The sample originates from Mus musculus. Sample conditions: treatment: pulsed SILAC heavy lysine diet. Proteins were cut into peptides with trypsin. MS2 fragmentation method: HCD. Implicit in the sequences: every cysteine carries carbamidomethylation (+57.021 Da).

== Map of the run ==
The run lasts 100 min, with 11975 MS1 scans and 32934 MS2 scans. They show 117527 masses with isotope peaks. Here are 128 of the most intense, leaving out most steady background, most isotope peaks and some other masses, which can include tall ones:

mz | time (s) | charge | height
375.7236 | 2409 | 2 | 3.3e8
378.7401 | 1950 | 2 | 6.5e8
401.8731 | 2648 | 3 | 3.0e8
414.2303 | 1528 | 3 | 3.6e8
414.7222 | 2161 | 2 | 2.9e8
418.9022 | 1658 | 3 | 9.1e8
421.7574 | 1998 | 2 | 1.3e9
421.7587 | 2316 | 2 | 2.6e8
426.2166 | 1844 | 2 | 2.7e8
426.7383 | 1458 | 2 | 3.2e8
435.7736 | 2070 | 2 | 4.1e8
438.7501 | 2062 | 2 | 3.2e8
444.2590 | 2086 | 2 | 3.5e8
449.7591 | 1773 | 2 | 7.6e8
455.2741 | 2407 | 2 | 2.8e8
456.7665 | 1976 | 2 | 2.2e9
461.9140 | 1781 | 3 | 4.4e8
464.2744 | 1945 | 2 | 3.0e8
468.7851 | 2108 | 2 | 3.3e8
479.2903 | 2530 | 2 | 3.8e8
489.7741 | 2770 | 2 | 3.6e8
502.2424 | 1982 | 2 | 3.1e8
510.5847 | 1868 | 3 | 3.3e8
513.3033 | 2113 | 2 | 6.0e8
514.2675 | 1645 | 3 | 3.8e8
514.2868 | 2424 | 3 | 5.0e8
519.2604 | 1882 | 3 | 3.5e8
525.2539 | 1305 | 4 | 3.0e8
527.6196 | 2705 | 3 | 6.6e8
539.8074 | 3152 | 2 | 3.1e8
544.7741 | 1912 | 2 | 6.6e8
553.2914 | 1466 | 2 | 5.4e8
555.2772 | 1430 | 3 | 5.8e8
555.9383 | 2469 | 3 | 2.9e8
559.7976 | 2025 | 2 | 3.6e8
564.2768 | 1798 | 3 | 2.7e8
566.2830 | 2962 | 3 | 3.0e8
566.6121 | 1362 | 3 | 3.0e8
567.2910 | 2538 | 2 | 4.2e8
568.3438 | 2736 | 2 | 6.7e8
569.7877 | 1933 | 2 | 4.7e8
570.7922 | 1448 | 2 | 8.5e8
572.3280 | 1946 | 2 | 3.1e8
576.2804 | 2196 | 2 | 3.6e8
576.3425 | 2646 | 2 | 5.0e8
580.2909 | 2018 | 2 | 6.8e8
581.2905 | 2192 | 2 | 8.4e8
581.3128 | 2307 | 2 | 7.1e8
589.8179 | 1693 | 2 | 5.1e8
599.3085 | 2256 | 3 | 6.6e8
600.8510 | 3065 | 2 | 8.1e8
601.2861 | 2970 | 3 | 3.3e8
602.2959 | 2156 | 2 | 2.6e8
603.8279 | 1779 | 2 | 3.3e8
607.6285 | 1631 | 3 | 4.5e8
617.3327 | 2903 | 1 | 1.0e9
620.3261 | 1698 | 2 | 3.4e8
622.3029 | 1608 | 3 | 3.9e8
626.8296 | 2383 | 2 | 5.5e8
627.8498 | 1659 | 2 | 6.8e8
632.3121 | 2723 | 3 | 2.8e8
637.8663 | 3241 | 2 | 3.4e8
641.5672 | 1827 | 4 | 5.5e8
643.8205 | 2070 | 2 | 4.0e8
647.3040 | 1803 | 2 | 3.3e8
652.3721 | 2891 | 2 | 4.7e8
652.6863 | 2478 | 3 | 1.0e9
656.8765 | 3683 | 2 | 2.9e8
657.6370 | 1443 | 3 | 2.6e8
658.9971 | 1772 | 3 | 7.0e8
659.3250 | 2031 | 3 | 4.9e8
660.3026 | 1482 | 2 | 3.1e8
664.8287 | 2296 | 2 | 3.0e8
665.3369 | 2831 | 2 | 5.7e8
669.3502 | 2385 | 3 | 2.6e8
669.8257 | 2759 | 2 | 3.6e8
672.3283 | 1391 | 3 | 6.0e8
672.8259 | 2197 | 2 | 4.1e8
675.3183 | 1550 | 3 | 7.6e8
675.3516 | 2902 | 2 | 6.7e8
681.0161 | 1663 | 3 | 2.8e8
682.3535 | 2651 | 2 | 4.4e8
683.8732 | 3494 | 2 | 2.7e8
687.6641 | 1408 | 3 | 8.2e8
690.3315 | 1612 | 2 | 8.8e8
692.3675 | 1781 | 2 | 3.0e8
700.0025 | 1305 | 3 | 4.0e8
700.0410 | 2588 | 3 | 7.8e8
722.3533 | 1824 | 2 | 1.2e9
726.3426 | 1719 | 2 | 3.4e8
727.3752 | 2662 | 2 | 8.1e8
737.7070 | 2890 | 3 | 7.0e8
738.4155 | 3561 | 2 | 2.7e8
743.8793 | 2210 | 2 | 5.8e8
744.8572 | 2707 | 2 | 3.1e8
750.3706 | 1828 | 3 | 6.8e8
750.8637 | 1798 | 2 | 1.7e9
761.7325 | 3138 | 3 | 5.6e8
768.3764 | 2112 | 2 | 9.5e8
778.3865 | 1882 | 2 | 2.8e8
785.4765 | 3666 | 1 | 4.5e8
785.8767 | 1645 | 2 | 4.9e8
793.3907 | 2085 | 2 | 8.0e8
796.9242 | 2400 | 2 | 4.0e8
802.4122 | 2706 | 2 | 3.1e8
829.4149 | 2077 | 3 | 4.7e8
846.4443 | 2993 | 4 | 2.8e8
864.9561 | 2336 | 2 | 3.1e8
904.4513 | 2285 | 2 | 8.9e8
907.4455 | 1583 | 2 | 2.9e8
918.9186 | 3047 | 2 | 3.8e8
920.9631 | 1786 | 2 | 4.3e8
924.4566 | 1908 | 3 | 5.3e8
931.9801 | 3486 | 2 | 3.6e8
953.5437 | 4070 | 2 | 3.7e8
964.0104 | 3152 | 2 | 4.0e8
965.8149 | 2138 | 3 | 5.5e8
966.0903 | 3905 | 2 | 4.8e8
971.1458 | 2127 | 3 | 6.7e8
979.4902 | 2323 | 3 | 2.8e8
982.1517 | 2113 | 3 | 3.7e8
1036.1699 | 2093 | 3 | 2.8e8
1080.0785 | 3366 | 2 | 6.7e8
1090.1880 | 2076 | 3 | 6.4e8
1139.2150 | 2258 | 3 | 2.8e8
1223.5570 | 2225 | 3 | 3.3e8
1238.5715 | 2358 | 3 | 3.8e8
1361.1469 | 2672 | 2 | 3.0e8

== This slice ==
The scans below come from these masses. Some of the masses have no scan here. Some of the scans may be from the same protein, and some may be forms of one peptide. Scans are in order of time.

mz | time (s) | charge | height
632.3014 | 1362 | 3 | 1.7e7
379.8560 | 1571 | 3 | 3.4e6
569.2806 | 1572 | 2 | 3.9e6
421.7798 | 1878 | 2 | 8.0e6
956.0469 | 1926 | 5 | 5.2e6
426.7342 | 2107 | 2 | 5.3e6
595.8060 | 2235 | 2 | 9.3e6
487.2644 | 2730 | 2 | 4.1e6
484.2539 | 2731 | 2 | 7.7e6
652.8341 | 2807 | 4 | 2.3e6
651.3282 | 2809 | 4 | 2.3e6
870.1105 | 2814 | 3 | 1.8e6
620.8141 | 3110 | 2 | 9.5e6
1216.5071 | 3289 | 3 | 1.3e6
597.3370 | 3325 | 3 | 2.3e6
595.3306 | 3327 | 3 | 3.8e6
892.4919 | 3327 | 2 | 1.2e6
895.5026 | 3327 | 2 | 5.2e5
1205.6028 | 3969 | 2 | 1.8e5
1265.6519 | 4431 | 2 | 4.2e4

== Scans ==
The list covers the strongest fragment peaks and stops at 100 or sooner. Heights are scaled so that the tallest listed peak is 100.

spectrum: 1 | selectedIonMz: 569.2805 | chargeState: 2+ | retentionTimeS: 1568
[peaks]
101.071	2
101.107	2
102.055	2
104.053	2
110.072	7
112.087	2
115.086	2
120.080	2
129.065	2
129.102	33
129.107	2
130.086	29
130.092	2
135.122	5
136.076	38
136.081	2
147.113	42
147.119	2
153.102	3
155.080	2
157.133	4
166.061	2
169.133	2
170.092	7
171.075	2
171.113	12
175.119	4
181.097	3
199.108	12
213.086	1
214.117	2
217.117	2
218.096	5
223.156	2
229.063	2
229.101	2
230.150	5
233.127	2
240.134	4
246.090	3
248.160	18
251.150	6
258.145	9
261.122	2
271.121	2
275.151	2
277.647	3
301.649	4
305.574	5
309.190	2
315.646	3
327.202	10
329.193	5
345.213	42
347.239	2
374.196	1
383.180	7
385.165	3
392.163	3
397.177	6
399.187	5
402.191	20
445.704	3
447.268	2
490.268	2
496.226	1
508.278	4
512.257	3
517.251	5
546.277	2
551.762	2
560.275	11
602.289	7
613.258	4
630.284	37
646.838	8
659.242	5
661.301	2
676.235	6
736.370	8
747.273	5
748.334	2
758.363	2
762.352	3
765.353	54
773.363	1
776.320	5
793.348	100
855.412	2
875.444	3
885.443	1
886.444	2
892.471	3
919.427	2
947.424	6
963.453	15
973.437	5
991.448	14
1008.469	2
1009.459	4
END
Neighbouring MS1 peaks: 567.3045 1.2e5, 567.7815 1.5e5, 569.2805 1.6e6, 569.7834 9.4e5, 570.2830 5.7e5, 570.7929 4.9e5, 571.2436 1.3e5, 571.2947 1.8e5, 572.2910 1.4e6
Top candidate: NMRPMYPTK
Match confidence: 99%
Source protein: Ectonucleotide pyrophosphatase/phosphodiesterase family member 1 (Enpp1, P06802)
Peak identities: 101.107 = Imm-K, 104.053 = Imm-M, 112.087 = Imm-R-17, 129.102 = y1-18, 130.086 = y1-17, 136.076 = Imm-Y, 147.113 = y1, 171.113 = internal-PT-28, 181.097 = internal-PT-18, 199.108 = internal-PT, 218.096 = a2, 229.063 = b2-17, 229.101 = internal-PM, 230.150 = y2-18, 233.127 = internal-YP-28, 246.090 = b2, 248.160 = y2, 261.122 = internal-YP, 315.646 = b5^2+, 327.202 = y3-18, 345.213 = y3, 374.196 = a3, 385.165 = b3-17, 392.163 = internal-PMY, 397.177 = b6^2+, 402.191 = b3, 445.704 = b7^2+, 490.268 = y4-18, 496.226 = b8^2+, 508.278 = y4, 512.257 = y8^2+, 560.275 = parent-18^2+, 602.289 = a5, 613.258 = b5-17, 630.284 = b5, 736.370 = y6, 765.353 = a6, 776.320 = b6-17, 793.348 = b6, 875.444 = y7-17, 892.471 = y7, 963.453 = a8, 973.437 = b8-18, 991.448 = b8

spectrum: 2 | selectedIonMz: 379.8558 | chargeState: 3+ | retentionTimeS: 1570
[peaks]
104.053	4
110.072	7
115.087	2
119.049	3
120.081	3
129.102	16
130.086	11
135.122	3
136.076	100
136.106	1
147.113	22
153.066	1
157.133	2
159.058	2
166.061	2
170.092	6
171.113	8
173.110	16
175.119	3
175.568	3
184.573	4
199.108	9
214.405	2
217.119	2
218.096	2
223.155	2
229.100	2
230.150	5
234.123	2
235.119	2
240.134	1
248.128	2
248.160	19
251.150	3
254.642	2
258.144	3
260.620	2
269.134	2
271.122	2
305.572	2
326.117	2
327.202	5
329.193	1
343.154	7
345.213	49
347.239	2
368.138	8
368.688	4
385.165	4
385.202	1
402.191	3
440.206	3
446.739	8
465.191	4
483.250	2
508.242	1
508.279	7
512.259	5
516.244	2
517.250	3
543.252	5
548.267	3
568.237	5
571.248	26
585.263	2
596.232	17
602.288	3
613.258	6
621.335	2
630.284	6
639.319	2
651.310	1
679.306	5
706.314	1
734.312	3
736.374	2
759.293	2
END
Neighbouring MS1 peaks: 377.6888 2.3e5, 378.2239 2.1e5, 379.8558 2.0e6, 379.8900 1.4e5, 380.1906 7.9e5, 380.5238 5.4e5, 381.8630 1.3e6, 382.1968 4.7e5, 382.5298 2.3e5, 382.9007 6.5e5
Same neutral mass as scan 1, at another charge and at about the same time. Shared peaks include that scan's b3, b5, y1, y2, y3, y4, y6 and y8^2+.
Top candidate: NMRPMYPTK
Match confidence: 99%
Source protein: Ectonucleotide pyrophosphatase/phosphodiesterase family member 1 (Enpp1, P06802)
Peak identities: 104.053 = Imm-M, 129.102 = y1-18, 130.086 = y1-17, 136.076 = Imm-Y, 147.113 = y1, 171.113 = internal-PT-28, 173.110 = y3^2+, 199.108 = internal-PT, 218.096 = a2, 229.100 = internal-PM, 230.150 = y2-18, 248.160 = y2, 254.642 = y4^2+, 327.202 = y3-18, 345.213 = y3, 368.688 = y6^2+, 385.165 = b3-17, 385.202 = internal-MRP, 402.191 = b3, 446.739 = y7^2+, 508.279 = y4, 512.259 = y8^2+, 516.244 = internal-MRPM, 548.267 = internal-RPMY, 602.288 = a5, 613.258 = b5-17, 630.284 = b5, 639.319 = y5, 736.374 = y6

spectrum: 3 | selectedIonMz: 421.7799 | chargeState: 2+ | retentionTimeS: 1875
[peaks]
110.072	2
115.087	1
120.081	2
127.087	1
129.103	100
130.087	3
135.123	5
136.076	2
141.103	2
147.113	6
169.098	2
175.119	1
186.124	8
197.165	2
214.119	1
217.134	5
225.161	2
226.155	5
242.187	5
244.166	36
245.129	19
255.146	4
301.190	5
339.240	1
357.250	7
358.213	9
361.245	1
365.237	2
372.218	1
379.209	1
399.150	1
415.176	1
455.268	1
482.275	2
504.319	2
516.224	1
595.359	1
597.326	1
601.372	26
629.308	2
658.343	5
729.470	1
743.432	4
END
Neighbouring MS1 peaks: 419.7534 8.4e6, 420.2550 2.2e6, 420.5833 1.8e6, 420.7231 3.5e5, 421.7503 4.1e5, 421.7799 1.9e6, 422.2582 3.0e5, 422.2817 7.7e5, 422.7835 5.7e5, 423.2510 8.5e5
Top candidate: LKPFLPK
Match confidence: 99%
Source protein: Ectonucleotide pyrophosphatase/phosphodiesterase family member 1 (Enpp1, P06802)
Peak identities: 120.081 = Imm-F, 129.103 = y1-18, 130.087 = y1-17, 147.113 = y1, 225.161 = b2-17, 226.155 = y2-18, 242.187 = b2, 244.166 = y2, 301.190 = y5^2+, 339.240 = b3, 357.250 = y3, 358.213 = internal-PFL, 365.237 = y6^2+, 455.268 = internal-PFLP, 504.319 = y4, 601.372 = y5, 729.470 = y6

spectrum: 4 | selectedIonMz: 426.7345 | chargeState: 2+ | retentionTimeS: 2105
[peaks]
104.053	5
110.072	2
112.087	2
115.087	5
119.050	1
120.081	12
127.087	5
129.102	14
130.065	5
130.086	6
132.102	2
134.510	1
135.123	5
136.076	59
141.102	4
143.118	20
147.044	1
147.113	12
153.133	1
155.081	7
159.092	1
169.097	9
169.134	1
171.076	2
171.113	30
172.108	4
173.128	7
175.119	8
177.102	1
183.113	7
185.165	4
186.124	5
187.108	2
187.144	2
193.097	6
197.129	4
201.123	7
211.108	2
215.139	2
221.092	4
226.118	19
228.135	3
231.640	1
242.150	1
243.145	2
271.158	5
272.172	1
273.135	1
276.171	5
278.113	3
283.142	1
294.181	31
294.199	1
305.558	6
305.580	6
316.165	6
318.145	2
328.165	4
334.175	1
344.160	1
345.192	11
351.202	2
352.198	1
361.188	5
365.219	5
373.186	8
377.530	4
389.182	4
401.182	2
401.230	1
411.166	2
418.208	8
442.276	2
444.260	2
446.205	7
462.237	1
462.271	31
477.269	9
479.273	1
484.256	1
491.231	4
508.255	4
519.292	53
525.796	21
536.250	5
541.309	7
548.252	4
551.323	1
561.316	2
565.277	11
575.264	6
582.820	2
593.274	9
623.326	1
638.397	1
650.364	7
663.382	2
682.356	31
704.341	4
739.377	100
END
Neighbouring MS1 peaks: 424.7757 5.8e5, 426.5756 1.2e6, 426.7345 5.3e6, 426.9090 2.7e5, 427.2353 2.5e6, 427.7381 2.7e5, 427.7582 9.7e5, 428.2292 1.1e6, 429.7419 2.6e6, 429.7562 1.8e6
Top candidate: IGYGPAFK
Match confidence: 99%
Source protein: Ectonucleotide pyrophosphatase/phosphodiesterase family member 1 (Enpp1, P06802)
Peak identities: 120.081 = Imm-F, 127.087 = internal-GP-28, 129.102 = y1-18, 130.086 = y1-17, 136.076 = Imm-Y, 141.102 = internal-PA-28, 143.118 = a2, 147.113 = y1, 155.081 = internal-GP, 169.097 = internal-PA, 171.113 = b2, 193.097 = internal-GY-28, 221.092 = internal-GY, 226.118 = internal-GPA, 231.640 = y4^2+, 276.171 = y2-18, 278.113 = internal-GYG, 294.181 = y2, 316.165 = b3-18, 318.145 = internal-YGP, 334.175 = b3, 365.219 = y3, 373.186 = b4-18, 389.182 = internal-YGPA, 444.260 = y4-18, 462.271 = y4, 519.292 = y5, 682.356 = y6, 739.377 = y7

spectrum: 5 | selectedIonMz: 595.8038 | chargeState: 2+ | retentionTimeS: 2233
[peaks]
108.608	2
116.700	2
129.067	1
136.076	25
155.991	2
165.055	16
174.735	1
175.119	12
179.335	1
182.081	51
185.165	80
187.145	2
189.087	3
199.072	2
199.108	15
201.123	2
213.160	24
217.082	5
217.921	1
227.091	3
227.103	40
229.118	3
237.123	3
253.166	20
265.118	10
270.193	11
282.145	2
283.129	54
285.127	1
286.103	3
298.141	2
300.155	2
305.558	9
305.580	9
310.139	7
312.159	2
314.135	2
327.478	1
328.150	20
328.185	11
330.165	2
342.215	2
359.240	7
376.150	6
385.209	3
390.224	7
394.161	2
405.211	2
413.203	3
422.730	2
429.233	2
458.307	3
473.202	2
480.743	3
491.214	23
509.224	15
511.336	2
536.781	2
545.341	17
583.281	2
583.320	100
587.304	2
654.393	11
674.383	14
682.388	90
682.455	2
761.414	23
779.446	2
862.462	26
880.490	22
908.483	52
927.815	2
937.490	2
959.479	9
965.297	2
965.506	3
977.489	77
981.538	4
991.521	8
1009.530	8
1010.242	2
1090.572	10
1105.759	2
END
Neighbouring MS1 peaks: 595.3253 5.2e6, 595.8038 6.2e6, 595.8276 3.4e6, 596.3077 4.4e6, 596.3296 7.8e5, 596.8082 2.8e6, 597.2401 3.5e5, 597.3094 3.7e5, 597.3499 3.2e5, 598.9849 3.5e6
Top candidate: LRPTDVPETY
Match confidence: 99%
Source protein: Ectonucleotide pyrophosphatase/phosphodiesterase family member 1 (Enpp1, P06802)
Peak identities: 136.076 = Imm-Y, 182.081 = y1, 189.087 = internal-TD-28, 199.072 = internal-TD-18, 199.108 = internal-PT, 217.082 = internal-TD, 227.103 = internal-PE, 253.166 = b2-17, 265.118 = y2-18, 270.193 = b2, 283.129 = y2, 310.139 = internal-PET-18, 314.135 = internal-PTD, 328.150 = internal-PET, 390.224 = b7^2+, 394.161 = y3-18, 413.203 = internal-PTDV, 491.214 = y4-18, 509.224 = y4, 583.320 = b5, 654.393 = a6, 682.388 = b6, 779.446 = b7, 880.490 = a8, 908.483 = b8, 981.538 = a9, 991.521 = b9-18, 1009.530 = b9

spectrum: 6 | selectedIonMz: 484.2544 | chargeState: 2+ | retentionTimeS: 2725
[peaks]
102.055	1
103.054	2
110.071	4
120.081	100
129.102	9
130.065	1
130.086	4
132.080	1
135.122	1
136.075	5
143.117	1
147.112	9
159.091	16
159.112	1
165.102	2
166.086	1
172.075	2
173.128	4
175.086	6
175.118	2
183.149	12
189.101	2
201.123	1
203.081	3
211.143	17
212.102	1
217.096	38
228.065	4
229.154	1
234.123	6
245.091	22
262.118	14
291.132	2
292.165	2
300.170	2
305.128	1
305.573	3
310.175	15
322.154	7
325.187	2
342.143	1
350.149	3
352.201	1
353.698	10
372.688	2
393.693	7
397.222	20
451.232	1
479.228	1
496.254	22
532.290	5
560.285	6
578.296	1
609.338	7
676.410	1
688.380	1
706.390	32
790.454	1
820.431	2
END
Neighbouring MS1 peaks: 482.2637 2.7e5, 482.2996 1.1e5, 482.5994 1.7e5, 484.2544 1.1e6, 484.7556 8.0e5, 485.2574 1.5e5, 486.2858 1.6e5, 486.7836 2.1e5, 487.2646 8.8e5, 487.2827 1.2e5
Top candidate: FNPLWYK
Match confidence: 99%
Source protein: Ectonucleotide pyrophosphatase/phosphodiesterase family member 1 (Enpp1, P06802)
Peak identities: 120.081 = Imm-F, 129.102 = y1-18, 130.086 = y1-17, 136.075 = Imm-Y, 147.112 = y1, 159.091 = Imm-W, 183.149 = internal-PL-28, 211.143 = internal-PL, 212.102 = internal-NP, 234.123 = a2, 245.091 = b2-17, 262.118 = b2, 292.165 = y2-18, 300.170 = internal-LW, 310.175 = y2, 322.154 = internal-WY-28, 325.187 = internal-NPL, 342.143 = b3-17, 350.149 = internal-WY, 353.698 = y5^2+, 397.222 = internal-PLW, 479.228 = y3-17, 496.254 = y3, 560.285 = internal-PLWY, 609.338 = y4, 706.390 = y5, 820.431 = y6

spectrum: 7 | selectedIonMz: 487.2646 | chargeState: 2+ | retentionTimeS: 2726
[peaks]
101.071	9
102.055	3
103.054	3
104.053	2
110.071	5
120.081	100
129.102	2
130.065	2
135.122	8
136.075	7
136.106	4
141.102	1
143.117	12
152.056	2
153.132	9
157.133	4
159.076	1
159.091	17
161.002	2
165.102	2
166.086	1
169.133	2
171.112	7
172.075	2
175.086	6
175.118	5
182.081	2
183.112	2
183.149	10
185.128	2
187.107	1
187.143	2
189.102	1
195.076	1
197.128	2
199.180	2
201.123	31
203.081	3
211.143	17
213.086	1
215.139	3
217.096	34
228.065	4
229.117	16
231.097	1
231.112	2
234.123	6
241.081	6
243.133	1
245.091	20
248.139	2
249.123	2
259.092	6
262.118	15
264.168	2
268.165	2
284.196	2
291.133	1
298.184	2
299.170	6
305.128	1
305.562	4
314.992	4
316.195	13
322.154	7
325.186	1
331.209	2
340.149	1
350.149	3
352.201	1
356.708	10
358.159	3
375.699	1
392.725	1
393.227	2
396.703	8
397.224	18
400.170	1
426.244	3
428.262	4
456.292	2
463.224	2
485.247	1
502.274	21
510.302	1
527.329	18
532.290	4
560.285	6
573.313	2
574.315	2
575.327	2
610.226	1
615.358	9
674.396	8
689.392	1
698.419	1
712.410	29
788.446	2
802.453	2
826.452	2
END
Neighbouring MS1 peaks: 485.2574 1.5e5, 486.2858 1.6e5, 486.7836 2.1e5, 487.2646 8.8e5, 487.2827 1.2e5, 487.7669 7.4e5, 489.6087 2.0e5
Relative to scan 6, the neutral mass is about 6.02 Da heavier. Shared peaks include that scan's b2. Shifted by that mass: that scan's y1 to 153.132, y2 to 316.195, y3 to 502.274, y4 to 615.358, y5 to 712.410.
Top candidate: FNPLWYK[+6.0201]
Match confidence: 99%
Source protein: Ectonucleotide pyrophosphatase/phosphodiesterase family member 1 (Enpp1, P06802)
Peak identities: 120.081 = Imm-F, 135.122 = y1-18, 136.075 = Imm-Y, 136.106 = y1-17, 153.132 = y1, 159.091 = Imm-W, 183.149 = internal-PL-28, 211.143 = internal-PL, 234.123 = a2, 245.091 = b2-17, 262.118 = b2, 298.184 = y2-18, 299.170 = y2-17, 316.195 = y2, 322.154 = internal-WY-28, 325.186 = internal-NPL, 350.149 = internal-WY, 356.708 = y5^2+, 397.224 = internal-PLW, 485.247 = y3-17, 502.274 = y3, 560.285 = internal-PLWY, 615.358 = y4, 712.410 = y5, 826.452 = y6

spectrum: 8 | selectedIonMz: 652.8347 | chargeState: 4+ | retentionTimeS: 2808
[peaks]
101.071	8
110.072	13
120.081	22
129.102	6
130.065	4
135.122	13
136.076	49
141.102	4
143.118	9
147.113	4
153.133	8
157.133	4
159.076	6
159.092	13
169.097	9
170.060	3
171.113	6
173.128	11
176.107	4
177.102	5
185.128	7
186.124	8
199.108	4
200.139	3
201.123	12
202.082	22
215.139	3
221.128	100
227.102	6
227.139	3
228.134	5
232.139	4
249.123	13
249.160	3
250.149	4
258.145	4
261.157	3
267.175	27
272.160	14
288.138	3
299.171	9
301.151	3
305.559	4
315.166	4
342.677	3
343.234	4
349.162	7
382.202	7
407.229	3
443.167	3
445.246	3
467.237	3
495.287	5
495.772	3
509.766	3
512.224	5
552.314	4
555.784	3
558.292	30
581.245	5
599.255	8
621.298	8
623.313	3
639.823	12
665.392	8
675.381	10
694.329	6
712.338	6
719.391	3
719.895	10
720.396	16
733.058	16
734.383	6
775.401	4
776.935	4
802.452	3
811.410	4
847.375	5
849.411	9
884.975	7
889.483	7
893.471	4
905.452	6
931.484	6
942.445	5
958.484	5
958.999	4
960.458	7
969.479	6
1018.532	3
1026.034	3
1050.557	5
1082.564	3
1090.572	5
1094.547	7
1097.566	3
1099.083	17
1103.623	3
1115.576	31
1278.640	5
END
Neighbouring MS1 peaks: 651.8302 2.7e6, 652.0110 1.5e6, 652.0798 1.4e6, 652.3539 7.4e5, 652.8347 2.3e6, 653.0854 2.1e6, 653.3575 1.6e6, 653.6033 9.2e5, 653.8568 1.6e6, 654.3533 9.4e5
Top candidate: TFPNHYSIVTGLYPESHGIIDNK[+6.0201]
Match confidence: 99%
Source protein: Ectonucleotide pyrophosphatase/phosphodiesterase family member 1 (Enpp1, P06802)
Peak identities: 110.072 = Imm-H, 120.081 = Imm-F, 135.122 = y1-18, 136.076 = Imm-Y, 143.118 = internal-GL-28, 153.133 = y1, 159.076 = internal-TG, 171.113 = internal-GL, 173.128 = internal-SI-28, 199.108 = internal-PE-28, 201.123 = internal-SI, 221.128 = a2, 227.102 = internal-PE, 249.123 = b2, 250.149 = y2-17, 258.145 = internal-VTG, 267.175 = y2, 272.160 = internal-TGL, 349.162 = internal-PNH, 382.202 = y3, 445.246 = y8^2+, 495.287 = y4, 509.766 = y9^2+, 512.224 = internal-PNHY, 558.292 = y10^2+, 599.255 = internal-PNHYS, 621.298 = internal-PESHGI, 639.823 = y11^2+, 665.392 = y6, 712.338 = internal-PNHYSI, 775.401 = y14^2+, 802.452 = y7, 847.375 = b7, 889.483 = y8, 942.445 = b8-18, 960.458 = b8, 1018.532 = y9, 1097.566 = y10-18, 1115.576 = y10, 1278.640 = y11

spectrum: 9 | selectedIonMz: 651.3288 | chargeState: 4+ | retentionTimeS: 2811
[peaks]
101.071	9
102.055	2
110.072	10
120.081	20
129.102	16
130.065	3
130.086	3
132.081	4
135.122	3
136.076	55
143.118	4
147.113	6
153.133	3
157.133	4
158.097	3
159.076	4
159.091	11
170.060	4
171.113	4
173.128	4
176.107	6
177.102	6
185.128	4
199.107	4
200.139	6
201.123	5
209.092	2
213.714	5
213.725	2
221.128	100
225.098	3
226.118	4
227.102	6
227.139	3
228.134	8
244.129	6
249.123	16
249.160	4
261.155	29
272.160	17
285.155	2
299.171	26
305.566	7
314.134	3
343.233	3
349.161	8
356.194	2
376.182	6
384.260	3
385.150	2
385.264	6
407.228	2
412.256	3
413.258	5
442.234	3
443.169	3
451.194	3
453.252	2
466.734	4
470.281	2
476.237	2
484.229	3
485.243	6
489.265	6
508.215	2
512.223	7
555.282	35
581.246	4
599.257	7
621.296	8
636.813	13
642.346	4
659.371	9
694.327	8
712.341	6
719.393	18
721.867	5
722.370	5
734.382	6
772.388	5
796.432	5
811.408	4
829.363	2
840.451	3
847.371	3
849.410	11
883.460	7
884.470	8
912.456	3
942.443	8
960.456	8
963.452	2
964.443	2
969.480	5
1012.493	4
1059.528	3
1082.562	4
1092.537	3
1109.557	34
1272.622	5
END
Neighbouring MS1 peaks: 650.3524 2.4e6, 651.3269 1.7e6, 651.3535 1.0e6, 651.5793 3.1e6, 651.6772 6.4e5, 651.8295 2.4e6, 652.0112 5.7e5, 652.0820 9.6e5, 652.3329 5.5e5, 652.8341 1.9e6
Against scan 8, the neutral mass is about 6.02 Da lighter. The peaks in common include scan 8's b2, b7 and b8. Moved by the same mass: scan 8's y1 to 147.113, y2 to 261.155, y3 to 376.182, y4 to 489.265, y6 to 659.371.
Top candidate: TFPNHYSIVTGLYPESHGIIDNK
Match confidence: 99%
Source protein: Ectonucleotide pyrophosphatase/phosphodiesterase family member 1 (Enpp1, P06802)
Peak identities: 102.055 = Imm-E, 110.072 = Imm-H, 120.081 = Imm-F, 129.102 = y1-18, 130.086 = y1-17, 136.076 = Imm-Y, 143.118 = internal-GL-28, 147.113 = y1, 159.076 = internal-TG, 171.113 = internal-GL, 173.128 = internal-SI-28, 199.107 = internal-PE-28, 201.123 = internal-SI, 209.092 = internal-PE-18, 221.128 = a2, 225.098 = internal-SH, 227.102 = internal-PE, 244.129 = y2-17, 249.123 = b2, 261.155 = y2, 272.160 = internal-TGL, 314.134 = internal-PES, 349.161 = internal-PNH, 376.182 = y3, 442.234 = y8^2+, 451.194 = internal-PESH, 489.265 = y4, 508.215 = internal-PESHG, 512.223 = internal-PNHY, 555.282 = y10^2+, 599.257 = internal-PNHYS, 621.296 = internal-PESHGI, 636.813 = y11^2+, 642.346 = y6-17, 659.371 = y6, 712.341 = internal-PNHYSI, 721.867 = y13^2+, 722.370 = y13^2+ isotope, 772.388 = y14^2+, 796.432 = y7, 829.363 = b7-18, 847.371 = b7, 883.460 = y8, 942.443 = b8-18, 960.456 = b8, 963.452 = b17-18^2+, 1059.528 = b9, 1092.537 = y10-17, 1109.557 = y10, 1272.622 = y11

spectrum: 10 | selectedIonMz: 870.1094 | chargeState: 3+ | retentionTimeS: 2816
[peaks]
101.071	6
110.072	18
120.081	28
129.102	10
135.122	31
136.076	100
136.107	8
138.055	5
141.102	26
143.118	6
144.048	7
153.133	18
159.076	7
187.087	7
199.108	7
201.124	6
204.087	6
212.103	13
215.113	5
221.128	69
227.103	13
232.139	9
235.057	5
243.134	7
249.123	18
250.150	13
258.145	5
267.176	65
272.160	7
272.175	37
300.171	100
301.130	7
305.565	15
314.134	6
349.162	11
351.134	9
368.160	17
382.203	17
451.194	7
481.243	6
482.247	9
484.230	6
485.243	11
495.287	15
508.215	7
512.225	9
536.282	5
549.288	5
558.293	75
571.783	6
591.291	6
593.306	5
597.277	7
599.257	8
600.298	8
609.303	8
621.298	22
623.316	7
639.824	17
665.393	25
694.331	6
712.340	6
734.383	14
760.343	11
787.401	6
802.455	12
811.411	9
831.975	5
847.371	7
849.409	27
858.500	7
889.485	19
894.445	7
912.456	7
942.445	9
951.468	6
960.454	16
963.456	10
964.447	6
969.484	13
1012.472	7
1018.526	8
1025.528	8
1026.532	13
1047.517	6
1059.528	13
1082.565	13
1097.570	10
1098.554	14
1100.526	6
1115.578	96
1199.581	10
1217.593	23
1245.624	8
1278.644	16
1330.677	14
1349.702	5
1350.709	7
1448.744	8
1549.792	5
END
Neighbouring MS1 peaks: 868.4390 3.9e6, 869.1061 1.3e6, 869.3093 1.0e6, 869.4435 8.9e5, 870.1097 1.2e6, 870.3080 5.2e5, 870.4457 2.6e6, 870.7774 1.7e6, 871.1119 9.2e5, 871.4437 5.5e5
The same neutral mass as scan 8, in a different charge state and at about the same time. The peaks in common include that scan's y6, y7, y8, y9, y10, y10^2+, y11 and y11^2+.
Top candidate: TFPNHYSIVTGLYPESHGIIDNK[+6.0201]
Match confidence: 99%
Source protein: Ectonucleotide pyrophosphatase/phosphodiesterase family member 1 (Enpp1, P06802)
Peak identities: 110.072 = Imm-H, 120.081 = Imm-F, 135.122 = y1-18, 136.076 = Imm-Y, 136.107 = y1-17, 153.133 = y1, 159.076 = internal-TG, 199.108 = internal-PE-28, 201.124 = internal-SI, 212.103 = internal-PN, 221.128 = a2, 227.103 = internal-PE, 249.123 = b2, 250.150 = y2-17, 258.145 = internal-VTG, 267.176 = y2, 272.160 = internal-TGL, 301.130 = internal-HY, 314.134 = internal-PES, 349.162 = internal-PNH, 382.203 = y3, 451.194 = internal-PESH, 495.287 = y4, 508.215 = internal-PESHG, 512.225 = internal-PNHY, 549.288 = y10-18^2+, 558.293 = y10^2+, 571.783 = b10-18^2+, 597.277 = b5, 599.257 = internal-PNHYS, 600.298 = b11-18^2+, 609.303 = b11^2+, 621.298 = internal-PESHGI, 639.824 = y11^2+, 665.393 = y6, 712.340 = internal-PNHYSI, 760.343 = b6, 787.401 = y21^3+, 802.455 = y7, 847.371 = b7, 889.485 = y8, 942.445 = b8-18, 960.454 = b8, 963.456 = b17-18^2+, 1018.526 = y9, 1059.528 = b9, 1097.570 = y10-18, 1098.554 = y10-17, 1115.578 = y10, 1199.581 = b11-18, 1217.593 = b11, 1245.624 = y22-17^2+, 1278.644 = y11, 1330.677 = b12, 1448.744 = y13, 1549.792 = y14

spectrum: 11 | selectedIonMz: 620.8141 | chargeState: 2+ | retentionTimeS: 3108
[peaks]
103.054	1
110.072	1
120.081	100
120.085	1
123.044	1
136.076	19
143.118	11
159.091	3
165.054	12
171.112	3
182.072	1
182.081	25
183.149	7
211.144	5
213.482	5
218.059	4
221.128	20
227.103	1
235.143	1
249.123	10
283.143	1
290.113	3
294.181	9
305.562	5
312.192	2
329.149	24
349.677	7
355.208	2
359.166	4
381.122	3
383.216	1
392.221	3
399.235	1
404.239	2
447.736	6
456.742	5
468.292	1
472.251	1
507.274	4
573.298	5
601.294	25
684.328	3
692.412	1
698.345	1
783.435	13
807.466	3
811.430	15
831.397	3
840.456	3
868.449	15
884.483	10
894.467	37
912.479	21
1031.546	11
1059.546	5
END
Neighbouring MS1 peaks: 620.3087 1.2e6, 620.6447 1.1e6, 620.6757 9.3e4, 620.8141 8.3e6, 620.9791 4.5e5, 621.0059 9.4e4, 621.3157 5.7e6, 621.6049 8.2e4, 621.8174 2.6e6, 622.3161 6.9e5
Top candidate: SDRIEPLTFY
Match confidence: 99%
Source protein: Ectonucleotide pyrophosphatase/phosphodiesterase family member 1 (Enpp1, P06802)
Peak identities: 120.081 = Imm-F, 136.076 = Imm-Y, 182.081 = y1, 183.149 = internal-PL-28, 211.144 = internal-PL, 221.128 = internal-TF-28, 227.103 = internal-EP, 249.123 = internal-TF, 294.181 = internal-PLT-18, 312.192 = internal-PLT, 329.149 = y2, 349.677 = b6^2+, 359.166 = b3, 399.235 = internal-RIE, 447.736 = b8-18^2+, 456.742 = b8^2+, 472.251 = b4, 573.298 = a5, 601.294 = b5, 698.345 = b6, 783.435 = a7, 811.430 = b7, 884.483 = a8, 894.467 = b8-18, 912.479 = b8, 1031.546 = a9, 1059.546 = b9

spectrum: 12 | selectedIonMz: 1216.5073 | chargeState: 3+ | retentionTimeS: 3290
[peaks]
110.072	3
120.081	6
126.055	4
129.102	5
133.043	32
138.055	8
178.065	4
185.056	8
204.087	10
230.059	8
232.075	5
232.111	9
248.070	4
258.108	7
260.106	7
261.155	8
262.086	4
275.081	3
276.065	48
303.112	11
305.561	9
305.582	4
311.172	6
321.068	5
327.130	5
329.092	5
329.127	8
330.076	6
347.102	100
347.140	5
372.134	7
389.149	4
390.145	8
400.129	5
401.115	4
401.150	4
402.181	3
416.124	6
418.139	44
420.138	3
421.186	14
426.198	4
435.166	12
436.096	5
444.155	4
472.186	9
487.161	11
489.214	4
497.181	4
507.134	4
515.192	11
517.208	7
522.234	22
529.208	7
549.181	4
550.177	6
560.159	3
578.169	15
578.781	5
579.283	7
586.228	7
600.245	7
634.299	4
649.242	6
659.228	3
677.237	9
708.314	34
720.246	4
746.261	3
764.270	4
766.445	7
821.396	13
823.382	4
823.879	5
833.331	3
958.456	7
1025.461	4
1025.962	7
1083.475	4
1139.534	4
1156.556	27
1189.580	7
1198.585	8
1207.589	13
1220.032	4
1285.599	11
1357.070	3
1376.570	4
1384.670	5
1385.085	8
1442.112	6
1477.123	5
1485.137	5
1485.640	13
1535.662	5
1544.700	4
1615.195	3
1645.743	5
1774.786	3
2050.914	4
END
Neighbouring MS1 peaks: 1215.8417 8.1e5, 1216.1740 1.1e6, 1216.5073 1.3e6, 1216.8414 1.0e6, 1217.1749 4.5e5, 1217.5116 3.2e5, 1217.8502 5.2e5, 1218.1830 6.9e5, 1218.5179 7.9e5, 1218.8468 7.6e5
Top candidate: CDAACVSLGNCCLDFQETCVEPTHIWTCNK isolated at M+2
Match confidence: 65%
Not ruled out: CDAACVSLGNCCLDFQ[+0.9840]ETCVEPTHIWTCNK isolated at M+1 (confidence 25%); CDAACVSLGN[+0.9840]CCLDFQETCVEPTHIWTCNK isolated at M+1 (confidence 5%)
The 1 Da shift has two readings: isotope or deamidation.
Source protein: Ectonucleotide pyrophosphatase/phosphodiesterase family member 1 (Enpp1, P06802)
Peak identities for the leading candidate: 110.072 = Imm-H, 120.081 = Imm-F, 129.102 = y1-18, 133.043 = a1, 232.075 = internal-AC, 232.111 = internal-CV-28, 248.070 = a2, 258.108 = internal-QE, 260.106 = internal-CV, 261.155 = y2, 262.086 = internal-TC, 275.081 = internal-NC, 276.065 = b2, 303.112 = internal-AAC, 321.068 = internal-CC, 329.092 = b3-18, 329.127 = internal-CVS-18, 347.102 = b3, 347.140 = internal-CVS, 389.149 = internal-CLD, 390.145 = a4, 400.129 = b4-18, 402.181 = internal-AACV, 418.139 = b4, 421.186 = y3, 522.234 = y4, 549.181 = internal-CCLD, 550.177 = a5, 560.159 = b5-18, 578.169 = b5, 578.781 = y9^2+, 579.283 = y9^2+ isotope, 634.299 = y10-18^2+, 649.242 = a6, 659.228 = b6-18, 677.237 = b6, 708.314 = y5, 746.261 = b7-18, 764.270 = b7, 821.396 = y6, 823.382 = y13^2+, 823.879 = y13^2+ isotope, 958.456 = y7, 1025.461 = y16^2+, 1025.962 = y16^2+ isotope, 1156.556 = y9, 1285.599 = y10, 1376.570 = y22-17^2+, 1384.670 = y11, 1385.085 = y22^2+, 1485.137 = y24^2+, 1485.640 = y24^2+ isotope, 1544.700 = y12, 1645.743 = y13, 1774.786 = y14

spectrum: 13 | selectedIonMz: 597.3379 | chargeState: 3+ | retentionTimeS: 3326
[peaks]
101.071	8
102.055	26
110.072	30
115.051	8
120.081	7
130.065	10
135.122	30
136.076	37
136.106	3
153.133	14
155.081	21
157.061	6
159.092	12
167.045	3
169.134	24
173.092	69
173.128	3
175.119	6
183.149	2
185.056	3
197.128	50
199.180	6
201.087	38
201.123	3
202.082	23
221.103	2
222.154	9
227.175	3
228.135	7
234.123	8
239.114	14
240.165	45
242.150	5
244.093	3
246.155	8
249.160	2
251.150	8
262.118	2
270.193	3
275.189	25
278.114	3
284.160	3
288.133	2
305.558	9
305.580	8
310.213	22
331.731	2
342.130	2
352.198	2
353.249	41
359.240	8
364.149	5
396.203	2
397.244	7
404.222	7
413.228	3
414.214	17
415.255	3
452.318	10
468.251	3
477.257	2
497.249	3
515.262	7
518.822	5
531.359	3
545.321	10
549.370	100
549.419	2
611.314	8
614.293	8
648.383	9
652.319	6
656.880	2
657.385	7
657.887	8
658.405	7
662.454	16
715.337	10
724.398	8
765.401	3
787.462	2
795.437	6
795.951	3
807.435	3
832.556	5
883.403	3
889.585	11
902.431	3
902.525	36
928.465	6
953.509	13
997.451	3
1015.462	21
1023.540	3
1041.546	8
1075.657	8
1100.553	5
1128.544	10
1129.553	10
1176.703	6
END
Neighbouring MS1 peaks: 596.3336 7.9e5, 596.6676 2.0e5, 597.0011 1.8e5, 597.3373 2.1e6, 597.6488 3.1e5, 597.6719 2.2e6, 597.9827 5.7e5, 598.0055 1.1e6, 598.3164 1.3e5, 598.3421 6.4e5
Top candidate: AEYLHTWGGLLPVISK[+6.0201]
Match confidence: 99%
Source protein: Ectonucleotide pyrophosphatase/phosphodiesterase family member 1 (Enpp1, P06802)
Peak identities: 102.055 = Imm-E, 110.072 = Imm-H, 115.051 = internal-GG, 135.122 = y1-18, 136.076 = Imm-Y, 136.106 = y1-17, 153.133 = y1, 159.092 = Imm-W, 169.134 = internal-PV-28, 173.092 = a2, 173.128 = internal-IS-28, 197.128 = internal-PV, 199.180 = internal-LL-28, 201.087 = b2, 201.123 = internal-IS, 221.103 = internal-HT-18, 222.154 = y2-18, 227.175 = internal-LL, 228.135 = internal-GGL, 239.114 = internal-HT, 240.165 = y2, 251.150 = internal-LH, 275.189 = y5^2+, 288.133 = internal-TW, 310.213 = internal-LPV, 331.731 = y6^2+, 352.198 = internal-LHT, 353.249 = y3, 364.149 = b3, 397.244 = internal-PVIS, 414.214 = internal-YLH, 452.318 = y4, 515.262 = internal-YLHT, 531.359 = y5-18, 549.370 = y5, 614.293 = b5, 648.383 = y12-18^2+, 657.385 = y12^2+, 657.887 = y12^2+ isotope, 662.454 = y6, 715.337 = b6, 832.556 = y8, 883.403 = b7-18, 889.585 = y9, 997.451 = b9-18, 1015.462 = b9, 1075.657 = y10, 1100.553 = a10, 1128.544 = b10, 1129.553 = b10 isotope, 1176.703 = y11

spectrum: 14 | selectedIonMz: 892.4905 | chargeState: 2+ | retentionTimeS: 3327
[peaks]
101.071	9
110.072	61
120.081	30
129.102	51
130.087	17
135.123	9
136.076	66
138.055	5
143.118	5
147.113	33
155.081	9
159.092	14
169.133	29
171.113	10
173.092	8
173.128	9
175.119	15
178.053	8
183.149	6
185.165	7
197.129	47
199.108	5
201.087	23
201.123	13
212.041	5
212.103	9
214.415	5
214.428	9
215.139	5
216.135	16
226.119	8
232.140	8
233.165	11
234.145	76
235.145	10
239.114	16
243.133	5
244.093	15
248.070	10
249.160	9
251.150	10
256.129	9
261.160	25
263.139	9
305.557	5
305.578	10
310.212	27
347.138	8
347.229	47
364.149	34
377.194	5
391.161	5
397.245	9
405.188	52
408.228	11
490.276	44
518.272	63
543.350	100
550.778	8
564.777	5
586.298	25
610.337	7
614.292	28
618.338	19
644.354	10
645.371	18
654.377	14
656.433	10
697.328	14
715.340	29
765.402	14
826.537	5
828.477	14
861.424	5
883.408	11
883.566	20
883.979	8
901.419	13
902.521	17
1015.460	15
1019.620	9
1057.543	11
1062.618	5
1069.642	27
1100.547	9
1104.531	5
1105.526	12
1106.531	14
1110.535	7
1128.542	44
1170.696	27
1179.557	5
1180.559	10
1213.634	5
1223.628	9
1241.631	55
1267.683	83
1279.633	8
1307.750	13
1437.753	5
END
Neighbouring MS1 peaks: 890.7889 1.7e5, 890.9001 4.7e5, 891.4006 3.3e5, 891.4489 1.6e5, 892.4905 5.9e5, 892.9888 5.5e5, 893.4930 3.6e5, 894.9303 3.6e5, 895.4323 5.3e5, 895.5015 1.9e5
Compared with scan 13, the neutral mass is about 6.03 Da lighter. Recurring here: that scan's b2, b3, b5, b6, b9 and b10. Moved by the same mass: scan 13's y1 to 147.113, y2 to 234.145, y3 to 347.229, y5 to 543.350, y6 to 656.433.
Top candidate: AEYLHTWGGLLPVISK
Match confidence: 99%
Source protein: Ectonucleotide pyrophosphatase/phosphodiesterase family member 1 (Enpp1, P06802)
Peak identities: 110.072 = Imm-H, 129.102 = y1-18, 130.087 = y1-17, 136.076 = Imm-Y, 143.118 = internal-GL-28, 147.113 = y1, 159.092 = Imm-W, 169.133 = internal-PV-28, 171.113 = internal-GL, 173.092 = a2, 173.128 = internal-IS-28, 197.129 = internal-PV, 201.087 = b2, 201.123 = internal-IS, 216.135 = y2-18, 234.145 = y2, 239.114 = internal-HT, 251.150 = internal-LH, 310.212 = internal-LPV, 347.229 = y3, 364.149 = b3, 397.245 = internal-PVIS, 543.350 = y5, 564.777 = b10^2+, 586.298 = a5, 614.292 = b5, 645.371 = y12-18^2+, 654.377 = y12^2+, 656.433 = y6, 697.328 = b6-18, 715.340 = b6, 826.537 = y8, 883.408 = b7-18, 883.566 = y9, 883.979 = parent-17^2+, 901.419 = b7, 1015.460 = b9, 1069.642 = y10, 1100.547 = a10, 1110.535 = b10-18, 1128.542 = b10, 1170.696 = y11, 1213.634 = a11, 1223.628 = b11-18, 1241.631 = b11, 1307.750 = y12, 1437.753 = b13

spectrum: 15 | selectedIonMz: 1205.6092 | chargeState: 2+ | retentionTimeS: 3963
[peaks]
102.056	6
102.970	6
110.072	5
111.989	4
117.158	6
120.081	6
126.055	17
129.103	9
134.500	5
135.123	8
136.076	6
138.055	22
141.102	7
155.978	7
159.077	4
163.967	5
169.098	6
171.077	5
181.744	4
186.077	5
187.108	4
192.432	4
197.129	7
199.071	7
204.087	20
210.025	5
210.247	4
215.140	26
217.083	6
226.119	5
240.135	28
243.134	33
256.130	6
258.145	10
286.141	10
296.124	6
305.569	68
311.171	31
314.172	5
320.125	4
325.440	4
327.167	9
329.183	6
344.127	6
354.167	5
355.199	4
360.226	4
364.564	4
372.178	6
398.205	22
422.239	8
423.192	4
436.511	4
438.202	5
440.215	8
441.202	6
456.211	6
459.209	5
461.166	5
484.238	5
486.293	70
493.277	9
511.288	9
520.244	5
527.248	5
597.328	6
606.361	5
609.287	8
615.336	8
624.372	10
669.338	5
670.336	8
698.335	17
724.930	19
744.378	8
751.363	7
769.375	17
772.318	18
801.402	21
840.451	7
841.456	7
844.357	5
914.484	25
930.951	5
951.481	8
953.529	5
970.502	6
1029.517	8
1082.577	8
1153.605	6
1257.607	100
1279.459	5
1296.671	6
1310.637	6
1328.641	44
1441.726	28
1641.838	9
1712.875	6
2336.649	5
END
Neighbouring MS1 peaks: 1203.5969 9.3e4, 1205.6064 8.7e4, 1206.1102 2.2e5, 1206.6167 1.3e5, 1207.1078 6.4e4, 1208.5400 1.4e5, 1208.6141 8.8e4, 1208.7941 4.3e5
Top candidate: ELESPAAASLLAPMDLGEEPLEK
Match confidence: 99%
Source protein: Ectonucleotide pyrophosphatase/phosphodiesterase family member 1 (Enpp1, P06802)
Peak identities: 102.056 = a1, 129.103 = y1-18, 141.102 = internal-PA-28, 159.077 = internal-AS, 169.098 = internal-PA, 199.071 = internal-ES-18, 215.140 = a2, 217.083 = internal-ES, 240.135 = internal-PAA, 243.134 = b2, 256.130 = internal-SPA, 258.145 = y2-18, 286.141 = internal-DLG, 311.171 = internal-PAAA, 327.167 = internal-SPAA, 344.127 = internal-PMD, 354.167 = b3-18, 372.178 = b3, 398.205 = internal-PAAAS, 441.202 = b4-18, 459.209 = b4, 486.293 = y4, 511.288 = internal-PAAASL, 597.328 = y5-18, 609.287 = b6-18, 615.336 = y5, 698.335 = b7, 744.378 = y6, 751.363 = b8-18, 769.375 = b8, 801.402 = y7, 914.484 = y8, 951.481 = b10-18, 1029.517 = y9, 1082.577 = b11, 1153.605 = b12, 1257.607 = y11, 1310.637 = y12-18, 1328.641 = y12, 1441.726 = y13, 1641.838 = y15, 1712.875 = y16

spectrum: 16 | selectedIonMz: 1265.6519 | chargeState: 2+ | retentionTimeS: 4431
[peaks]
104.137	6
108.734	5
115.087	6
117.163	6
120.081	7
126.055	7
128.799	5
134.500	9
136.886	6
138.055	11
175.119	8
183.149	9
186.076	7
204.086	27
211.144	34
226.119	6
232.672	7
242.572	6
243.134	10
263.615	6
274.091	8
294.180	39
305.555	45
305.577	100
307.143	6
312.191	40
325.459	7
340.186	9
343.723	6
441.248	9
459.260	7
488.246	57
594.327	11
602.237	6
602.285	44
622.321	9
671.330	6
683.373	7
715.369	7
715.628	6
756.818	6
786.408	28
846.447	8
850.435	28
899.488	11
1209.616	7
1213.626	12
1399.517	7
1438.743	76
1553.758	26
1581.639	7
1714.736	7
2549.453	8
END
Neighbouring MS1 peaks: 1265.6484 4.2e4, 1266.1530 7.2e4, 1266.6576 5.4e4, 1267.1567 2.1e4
Top candidate: IEPLTFYLDPQWQLALNPSER
Match confidence: 99%
Source protein: Ectonucleotide pyrophosphatase/phosphodiesterase family member 1 (Enpp1, P06802)
Peak identities: 120.081 = Imm-F, 175.119 = y1, 183.149 = internal-PL-28, 211.144 = internal-PL, 226.119 = internal-PQ, 243.134 = b2, 312.191 = a3, 340.186 = b3, 459.260 = internal-PLTF, 488.246 = y4, 602.285 = y5, 622.321 = internal-PLTFY, 683.373 = b6-18, 715.369 = y6, 786.408 = y7, 846.447 = b7-18, 899.488 = y8, 1213.626 = y10, 1438.743 = y12, 1553.758 = y13

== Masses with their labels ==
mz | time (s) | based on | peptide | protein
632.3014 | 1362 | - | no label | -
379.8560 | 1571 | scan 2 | NMRPMYPTK | Enpp1
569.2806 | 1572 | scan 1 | NMRPMYPTK | Enpp1
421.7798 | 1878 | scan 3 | LKPFLPK | Enpp1
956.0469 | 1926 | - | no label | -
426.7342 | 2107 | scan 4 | IGYGPAFK | Enpp1
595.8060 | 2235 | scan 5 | LRPTDVPETY | Enpp1
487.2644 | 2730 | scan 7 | FNPLWYK[+6.0201] | Enpp1
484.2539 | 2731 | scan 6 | FNPLWYK | Enpp1
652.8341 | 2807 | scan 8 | TFPNHYSIVTGLYPESHGIIDNK[+6.0201] | Enpp1
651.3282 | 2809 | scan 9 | TFPNHYSIVTGLYPESHGIIDNK | Enpp1
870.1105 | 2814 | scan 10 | TFPNHYSIVTGLYPESHGIIDNK[+6.0201] | Enpp1
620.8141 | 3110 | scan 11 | SDRIEPLTFY | Enpp1
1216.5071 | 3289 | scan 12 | CDAACVSLGNCCLDFQETCVEPTHIWTCNK isolated at M+2 (uncertain) | Enpp1
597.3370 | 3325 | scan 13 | AEYLHTWGGLLPVISK[+6.0201] | Enpp1
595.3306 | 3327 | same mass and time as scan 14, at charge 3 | AEYLHTWGGLLPVISK | Enpp1
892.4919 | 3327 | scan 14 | AEYLHTWGGLLPVISK | Enpp1
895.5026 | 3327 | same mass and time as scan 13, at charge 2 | AEYLHTWGGLLPVISK[+6.0201] | Enpp1
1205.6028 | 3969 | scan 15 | ELESPAAASLLAPMDLGEEPLEK | Enpp1
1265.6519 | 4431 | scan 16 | IEPLTFYLDPQWQLALNPSER | Enpp1

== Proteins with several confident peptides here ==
- Scans 1, 2, 3, 4, 5, 6, 7, 8, 9, 10, 11, 12, 13, 14, 15 and 16: 11 peptides of Ectonucleotide pyrophosphatase/phosphodiesterase family member 1 (Enpp1, P06802). These scans cover residues 22-44, 104-133, 204-219, 229-260, 278-284, 439-448, 473-479, 486-509 and 531-538 of its 906 residues.